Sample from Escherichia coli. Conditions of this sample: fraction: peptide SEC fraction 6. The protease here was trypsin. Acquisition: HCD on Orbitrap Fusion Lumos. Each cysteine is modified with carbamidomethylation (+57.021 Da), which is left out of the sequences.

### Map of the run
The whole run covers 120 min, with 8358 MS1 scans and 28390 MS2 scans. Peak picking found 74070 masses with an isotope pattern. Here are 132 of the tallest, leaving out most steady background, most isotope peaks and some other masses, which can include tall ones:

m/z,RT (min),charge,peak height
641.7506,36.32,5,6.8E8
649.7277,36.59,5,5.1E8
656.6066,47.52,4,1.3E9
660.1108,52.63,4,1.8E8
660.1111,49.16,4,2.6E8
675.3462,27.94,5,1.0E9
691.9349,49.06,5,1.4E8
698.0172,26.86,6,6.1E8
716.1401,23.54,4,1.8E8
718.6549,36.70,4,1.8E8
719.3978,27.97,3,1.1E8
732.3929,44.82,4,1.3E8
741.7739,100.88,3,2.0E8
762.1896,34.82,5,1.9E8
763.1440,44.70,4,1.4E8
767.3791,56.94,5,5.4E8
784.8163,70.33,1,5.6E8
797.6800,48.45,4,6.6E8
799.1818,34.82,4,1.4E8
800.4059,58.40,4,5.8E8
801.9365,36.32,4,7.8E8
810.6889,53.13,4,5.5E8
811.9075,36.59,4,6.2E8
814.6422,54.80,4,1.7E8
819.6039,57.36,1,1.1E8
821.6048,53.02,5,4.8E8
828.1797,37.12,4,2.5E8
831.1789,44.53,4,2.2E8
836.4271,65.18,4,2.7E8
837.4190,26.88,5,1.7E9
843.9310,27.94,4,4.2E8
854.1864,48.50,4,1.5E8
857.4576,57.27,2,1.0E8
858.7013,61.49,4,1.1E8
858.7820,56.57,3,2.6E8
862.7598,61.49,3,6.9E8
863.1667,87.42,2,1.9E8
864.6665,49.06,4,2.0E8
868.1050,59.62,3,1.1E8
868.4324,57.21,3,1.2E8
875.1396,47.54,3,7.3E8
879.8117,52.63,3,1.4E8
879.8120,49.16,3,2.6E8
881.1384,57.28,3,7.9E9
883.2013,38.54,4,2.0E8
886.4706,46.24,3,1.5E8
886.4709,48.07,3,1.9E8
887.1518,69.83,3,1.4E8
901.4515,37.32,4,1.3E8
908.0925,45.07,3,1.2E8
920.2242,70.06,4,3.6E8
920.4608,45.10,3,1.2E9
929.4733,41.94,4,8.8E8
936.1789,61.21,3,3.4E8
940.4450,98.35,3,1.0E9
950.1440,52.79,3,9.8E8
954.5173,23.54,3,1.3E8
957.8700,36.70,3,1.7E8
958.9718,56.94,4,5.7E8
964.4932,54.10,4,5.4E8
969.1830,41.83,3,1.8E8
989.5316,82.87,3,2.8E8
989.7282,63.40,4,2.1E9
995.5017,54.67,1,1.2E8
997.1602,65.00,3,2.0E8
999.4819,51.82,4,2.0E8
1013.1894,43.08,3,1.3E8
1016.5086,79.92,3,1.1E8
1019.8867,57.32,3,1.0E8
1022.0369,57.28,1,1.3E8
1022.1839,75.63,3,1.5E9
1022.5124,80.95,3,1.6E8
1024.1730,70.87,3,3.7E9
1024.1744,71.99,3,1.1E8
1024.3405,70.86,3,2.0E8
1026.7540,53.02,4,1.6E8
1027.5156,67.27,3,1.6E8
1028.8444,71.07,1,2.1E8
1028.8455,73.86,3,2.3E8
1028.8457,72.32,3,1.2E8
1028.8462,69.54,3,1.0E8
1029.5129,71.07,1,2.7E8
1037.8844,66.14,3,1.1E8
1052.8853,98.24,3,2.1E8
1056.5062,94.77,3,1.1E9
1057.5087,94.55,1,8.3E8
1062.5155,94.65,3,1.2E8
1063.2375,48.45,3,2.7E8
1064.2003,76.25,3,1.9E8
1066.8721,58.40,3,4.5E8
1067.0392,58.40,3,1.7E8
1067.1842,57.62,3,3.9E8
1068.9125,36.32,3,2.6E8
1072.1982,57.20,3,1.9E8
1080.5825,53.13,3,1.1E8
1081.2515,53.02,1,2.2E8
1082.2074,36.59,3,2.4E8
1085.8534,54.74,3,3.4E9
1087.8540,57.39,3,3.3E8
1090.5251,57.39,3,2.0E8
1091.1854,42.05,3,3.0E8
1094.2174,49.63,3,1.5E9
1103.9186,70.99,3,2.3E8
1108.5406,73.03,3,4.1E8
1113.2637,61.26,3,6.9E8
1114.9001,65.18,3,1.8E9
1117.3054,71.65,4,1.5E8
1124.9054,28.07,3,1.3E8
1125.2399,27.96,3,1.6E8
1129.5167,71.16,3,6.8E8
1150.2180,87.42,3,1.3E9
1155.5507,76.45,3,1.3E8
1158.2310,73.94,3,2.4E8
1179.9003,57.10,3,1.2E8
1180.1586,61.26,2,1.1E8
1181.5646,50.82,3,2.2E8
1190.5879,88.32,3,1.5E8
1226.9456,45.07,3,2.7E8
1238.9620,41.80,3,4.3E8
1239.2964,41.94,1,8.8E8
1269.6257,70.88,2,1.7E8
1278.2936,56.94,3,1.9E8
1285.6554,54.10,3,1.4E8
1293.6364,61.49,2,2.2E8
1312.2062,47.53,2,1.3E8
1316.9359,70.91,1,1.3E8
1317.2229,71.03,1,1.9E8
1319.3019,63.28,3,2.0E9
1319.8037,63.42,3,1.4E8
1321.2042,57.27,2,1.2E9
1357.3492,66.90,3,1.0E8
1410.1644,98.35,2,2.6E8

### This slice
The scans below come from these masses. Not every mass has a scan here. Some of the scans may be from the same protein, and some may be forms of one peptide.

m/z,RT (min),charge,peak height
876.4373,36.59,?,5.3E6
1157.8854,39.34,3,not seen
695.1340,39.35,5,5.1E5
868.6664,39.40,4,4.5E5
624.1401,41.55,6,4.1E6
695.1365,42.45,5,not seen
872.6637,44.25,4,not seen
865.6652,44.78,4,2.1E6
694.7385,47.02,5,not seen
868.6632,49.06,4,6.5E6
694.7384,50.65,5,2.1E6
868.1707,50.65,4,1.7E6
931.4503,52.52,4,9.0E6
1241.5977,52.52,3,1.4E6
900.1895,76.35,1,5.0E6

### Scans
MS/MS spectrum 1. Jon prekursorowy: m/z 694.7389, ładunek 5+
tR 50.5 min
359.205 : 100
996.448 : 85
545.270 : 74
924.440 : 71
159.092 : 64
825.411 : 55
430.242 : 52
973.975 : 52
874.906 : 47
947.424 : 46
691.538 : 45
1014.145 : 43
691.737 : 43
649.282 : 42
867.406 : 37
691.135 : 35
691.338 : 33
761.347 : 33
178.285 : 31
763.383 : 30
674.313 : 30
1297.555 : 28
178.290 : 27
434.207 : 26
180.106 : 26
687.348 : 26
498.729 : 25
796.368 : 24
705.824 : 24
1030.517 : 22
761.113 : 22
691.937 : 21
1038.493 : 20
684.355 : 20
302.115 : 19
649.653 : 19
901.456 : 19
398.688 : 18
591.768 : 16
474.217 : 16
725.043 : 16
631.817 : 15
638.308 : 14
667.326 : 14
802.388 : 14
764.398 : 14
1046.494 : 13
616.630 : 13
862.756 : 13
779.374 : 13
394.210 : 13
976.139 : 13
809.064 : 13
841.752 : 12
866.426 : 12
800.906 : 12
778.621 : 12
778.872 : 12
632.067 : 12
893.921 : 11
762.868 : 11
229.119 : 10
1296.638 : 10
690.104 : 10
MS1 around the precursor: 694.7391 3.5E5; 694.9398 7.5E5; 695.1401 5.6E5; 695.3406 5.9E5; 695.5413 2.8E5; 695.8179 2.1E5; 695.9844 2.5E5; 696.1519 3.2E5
Hits:
1. LE(+14.02)HLCEAEWDLLVVDEAHHLVWSEDAPSR	fairly high, 85%
Source protein: RNA polymerase-associated protein RapA (rapA, P60241)
Fragment matches: Imm-W = 159.092, y3++ = 180.106, DL internal = 229.119, WD internal = 302.115, y3 = 359.205, b3 = 394.210, b6++ = 398.688, y4 = 430.242, b7++ = 434.207, y8++ = 474.217, b8++ = 498.729, y5 = 545.270, b9++ = 591.768, y16+++ = 616.630, b10++ = 649.282, y17+++ = 649.653, b5 = 667.326, y6 = 674.313, y18+++ = 687.348, precursor-H2O^5 = 691.135, precursor-NH3^5 = 691.338, precursor-NH3^5 13C = 691.538, precursor-NH3^5 13C2 = 691.737, precursor-NH3^5 13C3 = 691.937, b11++ = 705.824, y19+++ = 725.043, y7 = 761.347, y20+++ = 763.383, b6 = 796.368, y21+++ = 825.411, b21+++ = 841.752, b7 = 867.406, y15++ = 874.906, y16++ = 924.440, y8 = 947.424, y17++ = 973.975, b8 = 996.448, b25+++ = 1014.145, y18++ = 1030.517, y9 = 1046.494, y11 = 1296.638, b10 = 1297.555

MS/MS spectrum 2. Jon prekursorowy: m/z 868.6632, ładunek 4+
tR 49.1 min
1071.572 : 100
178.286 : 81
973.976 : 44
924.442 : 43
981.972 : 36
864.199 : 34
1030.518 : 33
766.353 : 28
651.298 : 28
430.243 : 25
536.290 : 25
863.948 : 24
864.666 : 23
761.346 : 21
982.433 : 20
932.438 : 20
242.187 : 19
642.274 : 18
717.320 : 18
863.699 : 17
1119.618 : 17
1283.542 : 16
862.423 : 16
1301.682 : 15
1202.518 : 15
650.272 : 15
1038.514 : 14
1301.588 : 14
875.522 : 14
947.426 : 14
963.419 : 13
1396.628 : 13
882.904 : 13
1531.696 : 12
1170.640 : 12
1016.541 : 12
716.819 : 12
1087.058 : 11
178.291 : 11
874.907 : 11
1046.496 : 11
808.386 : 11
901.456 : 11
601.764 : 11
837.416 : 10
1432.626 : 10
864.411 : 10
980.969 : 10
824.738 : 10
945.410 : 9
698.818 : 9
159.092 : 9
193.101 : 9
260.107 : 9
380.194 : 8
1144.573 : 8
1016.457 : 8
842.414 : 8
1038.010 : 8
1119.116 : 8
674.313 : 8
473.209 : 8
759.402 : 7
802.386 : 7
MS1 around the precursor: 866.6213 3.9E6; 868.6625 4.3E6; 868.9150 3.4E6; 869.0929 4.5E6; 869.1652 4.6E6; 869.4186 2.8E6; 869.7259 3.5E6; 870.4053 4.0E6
Hits:
1. LEHLCEAEW(+15.99)DLLVVDEAHHLVWSEDAPSR	very low, 10%
2. LEHLCEAEWDLLVVDEAHH(+15.99)LVWSEDAPSR	very low, 5%
3. LEHLCEAEWDLLVVDEAH(+15.99)HLVWSEDAPSR	very low, 5%
4. LEHLCEAEWDLLVVDEAHHLVW(+15.99)SEDAPSR	very low, 5%
Source protein: RNA polymerase-associated protein RapA (rapA, P60241), if the peptide is right
Fragment matches for the first candidate: Imm-W = 159.092, b3 = 380.194, y4 = 430.243, b10++ = 650.272, y6 = 674.313, y7 = 761.346, y14-H2O++ = 808.386, b21+++ = 842.414, b14++ = 862.423, precursor-NH3++++ = 864.411, precursor-NH3++++ 13C = 864.666, y15++ = 874.907, y16++ = 924.442, y8 = 947.426, y17++ = 973.976, b8 = 982.433, y18++ = 1030.518, y9 = 1046.496, y19++ = 1087.058, y20++ = 1144.573

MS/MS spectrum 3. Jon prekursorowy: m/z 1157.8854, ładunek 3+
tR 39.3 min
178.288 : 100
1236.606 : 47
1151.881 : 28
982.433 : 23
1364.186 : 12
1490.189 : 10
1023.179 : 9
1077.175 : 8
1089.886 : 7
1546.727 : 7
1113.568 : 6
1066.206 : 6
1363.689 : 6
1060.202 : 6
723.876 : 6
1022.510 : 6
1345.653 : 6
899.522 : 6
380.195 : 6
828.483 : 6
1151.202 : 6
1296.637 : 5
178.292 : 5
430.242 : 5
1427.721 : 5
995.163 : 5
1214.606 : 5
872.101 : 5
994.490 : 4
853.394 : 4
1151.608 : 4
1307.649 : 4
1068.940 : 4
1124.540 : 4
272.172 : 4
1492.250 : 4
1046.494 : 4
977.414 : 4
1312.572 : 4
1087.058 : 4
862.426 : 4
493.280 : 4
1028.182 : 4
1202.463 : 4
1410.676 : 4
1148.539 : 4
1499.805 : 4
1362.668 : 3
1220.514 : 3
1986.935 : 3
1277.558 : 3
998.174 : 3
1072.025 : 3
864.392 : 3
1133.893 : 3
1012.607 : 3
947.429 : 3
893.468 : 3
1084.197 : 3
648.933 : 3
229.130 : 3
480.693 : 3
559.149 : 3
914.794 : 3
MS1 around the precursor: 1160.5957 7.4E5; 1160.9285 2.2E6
Hits:
1. LEHLCEAEW(+15.99)DLLVVDEAHHLVWSEDAPSR	low, 40%
Source protein: RNA polymerase-associated protein RapA (rapA, P60241), if the peptide is right
Fragment matches: b3 = 380.195, y4 = 430.242, b4 = 493.280, b7 = 853.394, b14++ = 862.426, y8 = 947.429, b8 = 982.433, y9 = 1046.494, y27+++ = 1077.175, y19++ = 1087.058, precursor-H2O+++ = 1151.881, y21-H2O++ = 1236.606, y11 = 1296.637, y23++ = 1345.653, y25++ = 1490.189, y26++ = 1546.727

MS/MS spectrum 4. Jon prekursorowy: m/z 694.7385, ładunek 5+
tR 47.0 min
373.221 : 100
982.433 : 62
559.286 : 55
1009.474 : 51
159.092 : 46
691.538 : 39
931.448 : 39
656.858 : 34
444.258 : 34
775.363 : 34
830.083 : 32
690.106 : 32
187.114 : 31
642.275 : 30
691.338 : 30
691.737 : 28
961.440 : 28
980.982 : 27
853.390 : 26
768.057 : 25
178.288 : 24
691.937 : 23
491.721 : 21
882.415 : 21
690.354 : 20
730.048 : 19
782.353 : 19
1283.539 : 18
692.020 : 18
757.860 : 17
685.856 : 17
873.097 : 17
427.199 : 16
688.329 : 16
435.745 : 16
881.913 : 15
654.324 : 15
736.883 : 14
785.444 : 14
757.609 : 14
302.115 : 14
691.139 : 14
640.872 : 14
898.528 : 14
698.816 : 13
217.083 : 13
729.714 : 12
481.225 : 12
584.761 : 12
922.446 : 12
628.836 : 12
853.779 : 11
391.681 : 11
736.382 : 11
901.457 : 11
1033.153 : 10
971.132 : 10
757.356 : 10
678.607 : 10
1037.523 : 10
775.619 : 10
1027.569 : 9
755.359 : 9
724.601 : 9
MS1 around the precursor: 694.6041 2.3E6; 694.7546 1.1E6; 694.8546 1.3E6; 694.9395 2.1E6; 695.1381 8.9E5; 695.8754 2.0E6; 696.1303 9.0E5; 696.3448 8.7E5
Hits:
1. LEHLCEAEWDLLVVDEAHHLVWSEDAPSR(+14.02)	fairly high, 85%
Source protein: RNA polymerase-associated protein RapA (rapA, P60241)
Fragment matches: Imm-W = 159.092, y3++ = 187.114, SE internal = 217.083, WD internal = 302.115, y3 = 373.221, b6++ = 391.681, b7++ = 427.199, y4 = 444.258, y8++ = 481.225, b8++ = 491.721, y5 = 559.286, b9++ = 584.761, b10++ = 642.275, y17+++ = 654.324, y6 = 688.329, precursor-H2O^5 = 691.139, precursor-NH3^5 = 691.338, precursor-NH3^5 13C = 691.538, precursor-NH3^5 13C2 = 691.737, precursor-NH3^5 13C3 = 691.937, y18+++ = 692.020, b11++ = 698.816, y19+++ = 729.714, y19+++ 13C = 730.048, b12++ = 755.359, y7-H2O = 757.356, y20+++ = 768.057, y7 = 775.363, b6 = 782.353, y21+++ = 830.083, b7 = 853.390, y22+++ = 873.097, y15++ = 881.913, y15++ 13C = 882.415, y16-H2O++ = 922.446, y16++ = 931.448, y8 = 961.440, b24+++ = 971.132, y17++ = 980.982, b8 = 982.433, b25+++ = 1009.474, b26+++ = 1033.153, y18++ = 1037.523, b10 = 1283.539

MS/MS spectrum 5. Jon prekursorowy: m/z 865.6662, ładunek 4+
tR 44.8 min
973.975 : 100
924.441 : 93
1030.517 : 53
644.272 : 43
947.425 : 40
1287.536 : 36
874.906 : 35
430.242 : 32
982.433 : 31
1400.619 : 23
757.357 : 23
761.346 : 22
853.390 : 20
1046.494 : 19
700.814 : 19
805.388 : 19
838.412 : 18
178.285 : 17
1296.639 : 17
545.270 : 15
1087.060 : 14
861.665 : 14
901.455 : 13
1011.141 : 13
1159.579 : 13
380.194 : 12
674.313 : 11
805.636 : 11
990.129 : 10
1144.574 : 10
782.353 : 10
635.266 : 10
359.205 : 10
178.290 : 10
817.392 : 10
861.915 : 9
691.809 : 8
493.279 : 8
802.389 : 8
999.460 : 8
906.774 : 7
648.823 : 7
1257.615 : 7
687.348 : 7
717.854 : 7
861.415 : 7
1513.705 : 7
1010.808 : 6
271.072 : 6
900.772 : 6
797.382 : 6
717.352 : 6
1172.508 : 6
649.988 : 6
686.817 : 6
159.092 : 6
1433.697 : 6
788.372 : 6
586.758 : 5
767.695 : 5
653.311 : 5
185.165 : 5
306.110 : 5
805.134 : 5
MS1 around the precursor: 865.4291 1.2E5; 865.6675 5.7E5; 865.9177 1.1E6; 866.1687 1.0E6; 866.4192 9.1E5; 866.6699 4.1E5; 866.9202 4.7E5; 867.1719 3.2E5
Relative to scan 4, this peptide measures about 10.02 Da lighter. The peaks in common include that scan's b6, b7 and b8.
Hits:
1. LEHLCEAEW(+3.99)DLLVVDEAHHLVWSEDAPSR	fairly high, 90%
Source protein: RNA polymerase-associated protein RapA (rapA, P60241)
Fragment matches: Imm-W = 159.092, W(+3.99)D internal = 306.110, y3 = 359.205, b3 = 380.194, y4 = 430.242, b4 = 493.279, y5 = 545.270, b9++ = 586.758, b10-H2O++ = 635.266, b10++ = 644.272, y11++ = 648.823, b5 = 653.311, y6 = 674.313, y18+++ = 687.348, b11-H2O++ = 691.809, b11++ = 700.814, y12++ = 717.352, y12++ 13C = 717.854, b12++ = 757.357, y7 = 761.346, b19+++ = 767.695, b6 = 782.353, y27++++ = 805.134, b20+++ = 805.388, y14++ = 817.392, b21+++ = 838.412, b7 = 853.390, precursor-NH3++++ = 861.415, precursor-NH3++++ 13C = 861.665, precursor-NH3++++ 13C2 = 861.915, y15++ = 874.906, y16++ = 924.441, y8 = 947.425, y17++ = 973.975, b8 = 982.433, b25+++ = 1010.808, b25+++ 13C = 1011.141, y18++ = 1030.517, y9 = 1046.494, y19++ = 1087.060, y20++ = 1144.574, y10 = 1159.579, b9 = 1172.508, b10 = 1287.536, y11 = 1296.639, b11 = 1400.619, y12 = 1433.697, b12 = 1513.705

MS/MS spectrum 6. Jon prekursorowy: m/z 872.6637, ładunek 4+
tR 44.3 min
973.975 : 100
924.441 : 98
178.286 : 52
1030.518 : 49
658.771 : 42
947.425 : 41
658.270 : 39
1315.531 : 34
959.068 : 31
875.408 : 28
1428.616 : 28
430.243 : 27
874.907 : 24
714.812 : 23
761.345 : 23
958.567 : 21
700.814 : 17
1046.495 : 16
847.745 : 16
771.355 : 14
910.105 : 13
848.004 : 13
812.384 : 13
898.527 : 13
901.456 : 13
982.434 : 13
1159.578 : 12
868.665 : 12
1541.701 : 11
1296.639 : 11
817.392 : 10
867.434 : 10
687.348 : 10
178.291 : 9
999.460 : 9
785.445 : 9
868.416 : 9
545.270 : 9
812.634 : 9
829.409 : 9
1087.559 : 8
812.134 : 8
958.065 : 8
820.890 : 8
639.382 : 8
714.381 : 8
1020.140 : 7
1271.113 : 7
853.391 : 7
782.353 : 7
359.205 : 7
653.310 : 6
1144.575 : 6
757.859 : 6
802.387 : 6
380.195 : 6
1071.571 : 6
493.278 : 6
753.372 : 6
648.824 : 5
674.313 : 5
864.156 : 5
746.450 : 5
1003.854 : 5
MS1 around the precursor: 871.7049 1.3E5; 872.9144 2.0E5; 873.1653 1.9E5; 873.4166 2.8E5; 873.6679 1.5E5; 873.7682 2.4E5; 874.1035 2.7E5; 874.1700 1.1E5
Against scan 1, this peptide measures about 17.97 Da heavier. Recurring here: that scan's y8, y9, y11, y15++, y16++, y17++, y18++ and y18+++. Shifted by that mass, divided by the ion's charge: scan 1's b10 to 1315.531, b10++ to 658.270, b11++ to 714.812, b21+++ to 847.745, b25+++ to 1020.140.
Hits:
1. LEHLCEAEW(+31.99)DLLVVDEAHHLVWSEDAPSR	fairly high, 90%
Source protein: RNA polymerase-associated protein RapA (rapA, P60241)
Fragment matches: y3 = 359.205, b3 = 380.195, y4 = 430.243, b4 = 493.278, y5 = 545.270, y11++ = 648.824, b5 = 653.310, b10++ = 658.270, b10++ 13C = 658.771, y6 = 674.313, y18+++ = 687.348, b11++ = 714.812, y7 = 761.345, b12++ = 771.355, b6 = 782.353, y27++++ = 812.134, y27++++ 13C = 812.384, y27++++ 13C2 = 812.634, y14++ = 817.392, b13++ = 820.890, b21+++ = 847.745, b7 = 853.391, precursor-NH3++++ = 868.416, precursor-NH3++++ 13C = 868.665, y15++ = 874.907, y15++ 13C = 875.408, y16++ = 924.441, y8 = 947.425, y17++ = 973.975, b8 = 982.434, b25+++ = 1020.140, y18++ = 1030.518, y9 = 1046.495, y20++ = 1144.575, y10 = 1159.578, b21++ = 1271.113, y11 = 1296.639, b10 = 1315.531, b11 = 1428.616, b12 = 1541.701

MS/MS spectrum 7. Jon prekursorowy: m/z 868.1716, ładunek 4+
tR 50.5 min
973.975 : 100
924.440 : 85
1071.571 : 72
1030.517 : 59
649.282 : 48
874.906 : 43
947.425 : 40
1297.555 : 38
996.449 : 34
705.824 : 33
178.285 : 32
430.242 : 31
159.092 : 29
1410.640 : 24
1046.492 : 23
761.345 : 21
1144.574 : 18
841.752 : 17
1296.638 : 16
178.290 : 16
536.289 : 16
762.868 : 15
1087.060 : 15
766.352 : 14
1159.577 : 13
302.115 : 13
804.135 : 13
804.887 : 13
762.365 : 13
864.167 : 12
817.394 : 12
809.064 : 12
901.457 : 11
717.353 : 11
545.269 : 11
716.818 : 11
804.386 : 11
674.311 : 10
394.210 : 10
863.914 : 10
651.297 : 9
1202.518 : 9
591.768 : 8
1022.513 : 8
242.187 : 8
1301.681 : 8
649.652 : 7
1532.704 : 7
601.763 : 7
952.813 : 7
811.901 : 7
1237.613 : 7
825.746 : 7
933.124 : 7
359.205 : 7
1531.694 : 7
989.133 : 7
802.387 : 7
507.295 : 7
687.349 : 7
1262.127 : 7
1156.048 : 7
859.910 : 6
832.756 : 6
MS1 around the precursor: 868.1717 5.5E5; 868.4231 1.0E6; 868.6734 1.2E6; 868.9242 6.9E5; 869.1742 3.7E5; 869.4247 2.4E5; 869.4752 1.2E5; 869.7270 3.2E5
Same neutral mass as scan 1, in a different charge state and at about the same time. The peaks in common include that scan's y9, y11, y15++, y16++, y17++, y17+++, y18++ and y18+++.
Hits:
1. LE(+14.02)HLCEAEWDLLVVDEAHHLVWSEDAPSR	fairly high, 85%
Source protein: RNA polymerase-associated protein RapA (rapA, P60241)
Fragment matches: Imm-W = 159.092, WD internal = 302.115, y3 = 359.205, b3 = 394.210, y4 = 430.242, b4 = 507.295, y5 = 545.269, b9++ = 591.768, b10++ = 649.282, y17+++ = 649.652, y6 = 674.311, y18+++ = 687.349, b11++ = 705.824, y12++ = 717.353, y7 = 761.345, b12++ = 762.365, b12++ 13C = 762.868, y27++++ = 804.135, y27++++ 13C = 804.386, b13++ = 811.901, y14++ = 817.394, b21+++ = 841.752, precursor-NH3++++ = 863.914, precursor-NH3++++ 13C = 864.167, y15++ = 874.906, y16++ = 924.440, y8 = 947.425, y17++ = 973.975, b8 = 996.449, y18++ = 1030.517, y9 = 1046.492, y19++ = 1087.060, y20++ = 1144.574, b19++ = 1156.048, y10 = 1159.577, y21++ = 1237.613, b21++ = 1262.127, y11 = 1296.638, b10 = 1297.555, b11 = 1410.640

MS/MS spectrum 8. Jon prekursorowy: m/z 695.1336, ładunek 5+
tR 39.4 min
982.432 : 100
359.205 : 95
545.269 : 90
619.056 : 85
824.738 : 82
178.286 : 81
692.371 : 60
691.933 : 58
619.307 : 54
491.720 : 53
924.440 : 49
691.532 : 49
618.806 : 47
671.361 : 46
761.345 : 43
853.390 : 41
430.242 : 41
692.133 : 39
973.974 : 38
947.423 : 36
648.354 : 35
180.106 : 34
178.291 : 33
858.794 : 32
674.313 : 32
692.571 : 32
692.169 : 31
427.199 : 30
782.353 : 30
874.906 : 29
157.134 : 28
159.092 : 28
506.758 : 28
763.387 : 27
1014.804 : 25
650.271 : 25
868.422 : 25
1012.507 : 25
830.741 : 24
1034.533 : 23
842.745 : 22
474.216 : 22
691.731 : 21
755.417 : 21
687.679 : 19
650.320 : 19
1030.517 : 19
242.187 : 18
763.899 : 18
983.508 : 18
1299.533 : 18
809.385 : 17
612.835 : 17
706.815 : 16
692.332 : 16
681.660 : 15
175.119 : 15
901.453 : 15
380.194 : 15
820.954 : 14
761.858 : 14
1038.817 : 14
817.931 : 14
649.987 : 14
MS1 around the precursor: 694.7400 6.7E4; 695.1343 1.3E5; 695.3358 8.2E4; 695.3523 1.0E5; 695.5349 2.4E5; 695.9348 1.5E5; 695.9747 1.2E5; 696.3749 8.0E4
Compared with scan 1, the neutral mass is about 1.97 Da heavier. Recurring here: that scan's y7, y8, y8++, y15++, y16++, y17++, y18++ and y20+++. Shifted by that mass, divided by the ion's charge: scan 1's b10 to 1299.533, b10++ to 650.271, b11++ to 706.815, b25+++ to 1014.804.
Hits:
1. LEHLCEAEW(+15.99)DLLVVDEAHHLVWSEDAPSR	fairly high, 90%
Source protein: RNA polymerase-associated protein RapA (rapA, P60241)
Fragment matches: Imm-W = 159.092, y1 = 175.119, y3++ = 180.106, y3 = 359.205, b3 = 380.194, b7++ = 427.199, y4 = 430.242, y8++ = 474.216, b8++ = 491.720, y5 = 545.269, b10++ = 650.271, y6 = 674.313, precursor-H2O^5 = 691.532, precursor-NH3^5 = 691.731, precursor-NH3^5 13C = 691.933, precursor-NH3^5 13C2 = 692.133, precursor-NH3^5 13C3 = 692.332, b11++ = 706.815, y7 = 761.345, y20+++ = 763.387, b6 = 782.353, b20+++ = 809.385, y21+++ = 830.741, b7 = 853.390, y15++ = 874.906, y16++ = 924.440, y8 = 947.423, y17++ = 973.974, b8 = 982.432, b25+++ = 1014.804, y18++ = 1030.517, b10 = 1299.533

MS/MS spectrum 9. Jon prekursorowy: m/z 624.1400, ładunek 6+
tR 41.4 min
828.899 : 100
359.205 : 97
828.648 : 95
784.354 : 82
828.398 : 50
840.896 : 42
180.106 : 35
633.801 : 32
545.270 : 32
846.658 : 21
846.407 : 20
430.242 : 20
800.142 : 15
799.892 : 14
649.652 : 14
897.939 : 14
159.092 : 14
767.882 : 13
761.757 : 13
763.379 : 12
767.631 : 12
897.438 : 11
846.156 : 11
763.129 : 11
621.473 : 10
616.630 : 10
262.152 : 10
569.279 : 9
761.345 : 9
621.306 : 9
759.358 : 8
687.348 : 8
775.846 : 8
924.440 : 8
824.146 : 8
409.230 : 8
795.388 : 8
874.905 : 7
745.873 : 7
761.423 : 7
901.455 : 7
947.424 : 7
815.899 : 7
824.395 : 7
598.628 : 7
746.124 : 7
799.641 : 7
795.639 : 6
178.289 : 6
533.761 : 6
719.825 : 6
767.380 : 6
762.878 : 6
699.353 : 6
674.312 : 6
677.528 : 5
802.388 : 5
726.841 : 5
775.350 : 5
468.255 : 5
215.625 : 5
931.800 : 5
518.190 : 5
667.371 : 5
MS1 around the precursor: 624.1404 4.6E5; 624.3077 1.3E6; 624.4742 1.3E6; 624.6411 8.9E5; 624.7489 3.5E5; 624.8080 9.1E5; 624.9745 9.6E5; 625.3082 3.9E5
Relative to scan 6, the neutral mass is about 252.17 Da heavier. The peaks in common include scan 6's y4, y5, y6, y7, y8, y15++, y16++ and y18+++. Shifted by that mass, divided by the ion's charge: that scan's b10++ to 784.354 (b12++ here), b11++ to 840.896 (b13++ here), b12++ to 897.438 (b14++ here), b21+++ to 931.800 (b23+++ here).
Hits:
1. QRLEHLCEAEWDLLVVDEAHHLVWSEDAPSR	high, 99%
Source protein: RNA polymerase-associated protein RapA (rapA, P60241)
Fragment matches: Imm-W = 159.092, y3++ = 180.106, y4++ = 215.625, y2 = 262.152, y3 = 359.205, y4 = 430.242, WSED internal = 518.190, b8++ = 533.761, y5 = 545.270, b9++ = 569.279, b14+++ = 598.628, y16+++ = 616.630, precursor-NH3^6 = 621.306, precursor-NH3^6 13C = 621.473, b10++ = 633.801, y17+++ = 649.652, y6 = 674.312, y18+++ = 687.348, b11++ = 726.841, y7 = 761.345, y20+++ = 763.379, b12-H2O++ = 775.350, b12-NH3++ = 775.846, b12++ = 784.354, b13++ = 840.896, y15++ = 874.905, b14++ = 897.438, b14++ 13C = 897.939, y16++ = 924.440, b23+++ = 931.800, y8 = 947.424

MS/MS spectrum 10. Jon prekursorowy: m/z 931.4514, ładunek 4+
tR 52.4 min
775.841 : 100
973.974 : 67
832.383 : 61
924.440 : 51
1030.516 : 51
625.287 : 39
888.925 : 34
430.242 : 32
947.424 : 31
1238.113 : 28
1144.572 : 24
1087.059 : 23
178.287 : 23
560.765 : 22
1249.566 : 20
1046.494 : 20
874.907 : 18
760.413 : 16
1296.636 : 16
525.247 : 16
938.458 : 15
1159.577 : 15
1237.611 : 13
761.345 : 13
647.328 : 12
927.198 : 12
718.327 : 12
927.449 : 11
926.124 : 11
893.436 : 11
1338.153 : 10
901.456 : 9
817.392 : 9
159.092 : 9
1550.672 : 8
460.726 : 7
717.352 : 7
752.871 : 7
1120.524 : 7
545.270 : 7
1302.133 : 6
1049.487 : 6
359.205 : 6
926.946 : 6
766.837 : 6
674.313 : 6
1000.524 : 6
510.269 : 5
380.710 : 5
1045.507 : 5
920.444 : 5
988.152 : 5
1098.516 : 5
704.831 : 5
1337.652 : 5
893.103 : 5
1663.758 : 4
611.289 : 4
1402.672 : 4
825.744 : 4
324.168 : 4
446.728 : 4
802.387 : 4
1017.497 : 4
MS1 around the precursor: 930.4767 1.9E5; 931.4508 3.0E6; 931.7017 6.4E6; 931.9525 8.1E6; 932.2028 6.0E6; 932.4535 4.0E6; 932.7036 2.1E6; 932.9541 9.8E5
Relative to scan 9, this peptide measures about 17.02 Da lighter. Recurring here: that scan's y3, y4, y5, y6, y7, y8, y15++ and y16++. Moved by the same mass, divided by the ion's charge: scan 9's b8++ to 525.247, b9++ to 560.765, b10++ to 625.287, b11++ to 718.327, b12++ to 775.841.
Hits:
1. (-17.03)-QRLEHLCEAEWDLLVVDEAHHLVWSEDAPSR	high, 99%
Source protein: RNA polymerase-associated protein RapA (rapA, P60241)
Fragment matches: Imm-W = 159.092, b5++ = 324.168, y3 = 359.205, b6++ = 380.710, y4 = 430.242, b7++ = 460.726, b4 = 510.269, b8++ = 525.247, y5 = 545.270, b9++ = 560.765, b10++ = 625.287, b5 = 647.328, y6 = 674.313, y12++ = 717.352, b11++ = 718.327, y13++ = 752.871, b6 = 760.413, y7 = 761.345, b12-H2O++ = 766.837, b12++ = 775.841, y14++ = 817.392, b13++ = 832.383, y15++ = 874.907, b14++ = 888.925, b22+++ = 893.103, b22+++ 13C = 893.436, b7 = 920.444, y16++ = 924.440, b23+++ = 926.124, precursor-H2O++++ = 926.946, precursor-NH3++++ = 927.198, precursor-NH3++++ 13C = 927.449, b15++ = 938.458, y8 = 947.424, y17++ = 973.974, b24+++ = 988.152, y18++ = 1030.516, b17++ = 1045.507, y9 = 1046.494, b8 = 1049.487, y19++ = 1087.059, b27+++ = 1098.516, b9 = 1120.524, y20++ = 1144.572, y10 = 1159.577, y21++ = 1237.611, y21++ 13C = 1238.113, b10 = 1249.566, y11 = 1296.636, y22++ = 1302.133, y23++ = 1337.652, y23++ 13C = 1338.153, b12 = 1550.672, b13 = 1663.758

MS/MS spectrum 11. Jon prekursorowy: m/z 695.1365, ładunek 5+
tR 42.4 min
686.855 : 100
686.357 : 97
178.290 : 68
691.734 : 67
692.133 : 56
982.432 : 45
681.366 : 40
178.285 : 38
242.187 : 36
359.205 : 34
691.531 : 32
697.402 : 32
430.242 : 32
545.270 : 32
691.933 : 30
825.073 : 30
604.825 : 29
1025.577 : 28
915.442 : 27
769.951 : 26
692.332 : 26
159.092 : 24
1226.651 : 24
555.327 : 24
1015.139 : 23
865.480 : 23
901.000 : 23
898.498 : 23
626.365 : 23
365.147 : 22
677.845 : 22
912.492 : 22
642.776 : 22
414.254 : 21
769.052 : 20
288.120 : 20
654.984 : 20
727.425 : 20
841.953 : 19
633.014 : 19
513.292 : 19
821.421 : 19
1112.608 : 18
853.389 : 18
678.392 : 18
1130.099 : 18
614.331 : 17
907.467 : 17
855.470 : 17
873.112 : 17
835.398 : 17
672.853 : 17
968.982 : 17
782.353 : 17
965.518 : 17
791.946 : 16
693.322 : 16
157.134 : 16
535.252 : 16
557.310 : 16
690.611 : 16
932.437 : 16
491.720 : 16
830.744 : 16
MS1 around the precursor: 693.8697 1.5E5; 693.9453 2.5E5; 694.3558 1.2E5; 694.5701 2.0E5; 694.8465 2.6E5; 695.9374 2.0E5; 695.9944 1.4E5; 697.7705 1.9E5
Hits:
1. LEHLCEAEWDLLVVDEAHHLVW(+15.99)SEDAPSR	very low, 25%
2. LEHLCEAEWDLLVVDEAH(+15.99)HLVWSEDAPSR	very low, 5%
3. LEHLCEAEWDLLVVDEAHH(+15.99)LVWSEDAPSR	very low, 5%
Source protein: RNA polymerase-associated protein RapA (rapA, P60241), if the peptide is right
Fragment matches for the first candidate: Imm-W = 159.092, y3 = 359.205, y4 = 430.242, b8++ = 491.720, y5 = 545.270, y17+++ = 654.984, precursor-H2O^5 = 691.531, precursor-NH3^5 = 691.734, precursor-NH3^5 13C = 691.933, precursor-NH3^5 13C2 = 692.133, precursor-NH3^5 13C3 = 692.332, b6 = 782.353, y21+++ = 830.744, b7 = 853.389, y16++ = 932.437, b8 = 982.432

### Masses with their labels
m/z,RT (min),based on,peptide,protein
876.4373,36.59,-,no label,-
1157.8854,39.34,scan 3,LEHLCEAEW(+15.99)DLLVVDEAHHLVWSEDAPSR (only a guess),"rapA, if the peptide is right"
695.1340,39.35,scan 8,LEHLCEAEW(+15.99)DLLVVDEAHHLVWSEDAPSR,rapA
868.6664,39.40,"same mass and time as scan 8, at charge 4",LEHLCEAEW(+15.99)DLLVVDEAHHLVWSEDAPSR,rapA
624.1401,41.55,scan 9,QRLEHLCEAEWDLLVVDEAHHLVWSEDAPSR,rapA
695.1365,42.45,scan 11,LEHLCEAEWDLLVVDEAHHLVW(+15.99)SEDAPSR (only a guess),"rapA, if the peptide is right"
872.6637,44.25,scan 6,LEHLCEAEW(+31.99)DLLVVDEAHHLVWSEDAPSR,rapA
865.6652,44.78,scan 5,LEHLCEAEW(+3.99)DLLVVDEAHHLVWSEDAPSR,rapA
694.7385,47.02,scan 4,LEHLCEAEWDLLVVDEAHHLVWSEDAPSR(+14.02),rapA
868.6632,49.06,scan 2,LEHLCEAEW(+15.99)DLLVVDEAHHLVWSEDAPSR (only a guess),"rapA, if the peptide is right"
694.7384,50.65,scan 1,LE(+14.02)HLCEAEWDLLVVDEAHHLVWSEDAPSR,rapA
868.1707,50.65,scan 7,LE(+14.02)HLCEAEWDLLVVDEAHHLVWSEDAPSR,rapA
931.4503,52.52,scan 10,(-17.03)-QRLEHLCEAEWDLLVVDEAHHLVWSEDAPSR,rapA
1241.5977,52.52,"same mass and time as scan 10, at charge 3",(-17.03)-QRLEHLCEAEWDLLVVDEAHHLVWSEDAPSR,rapA
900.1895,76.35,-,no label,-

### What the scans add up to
- Scans 1, 4, 5, 6, 7, 8, 9 and 10: 2 peptides of RNA polymerase-associated protein RapA (rapA, P60241). These scans cover residues 264-294 of its 968 residues. Scans 2, 3 and 11 may belong here too.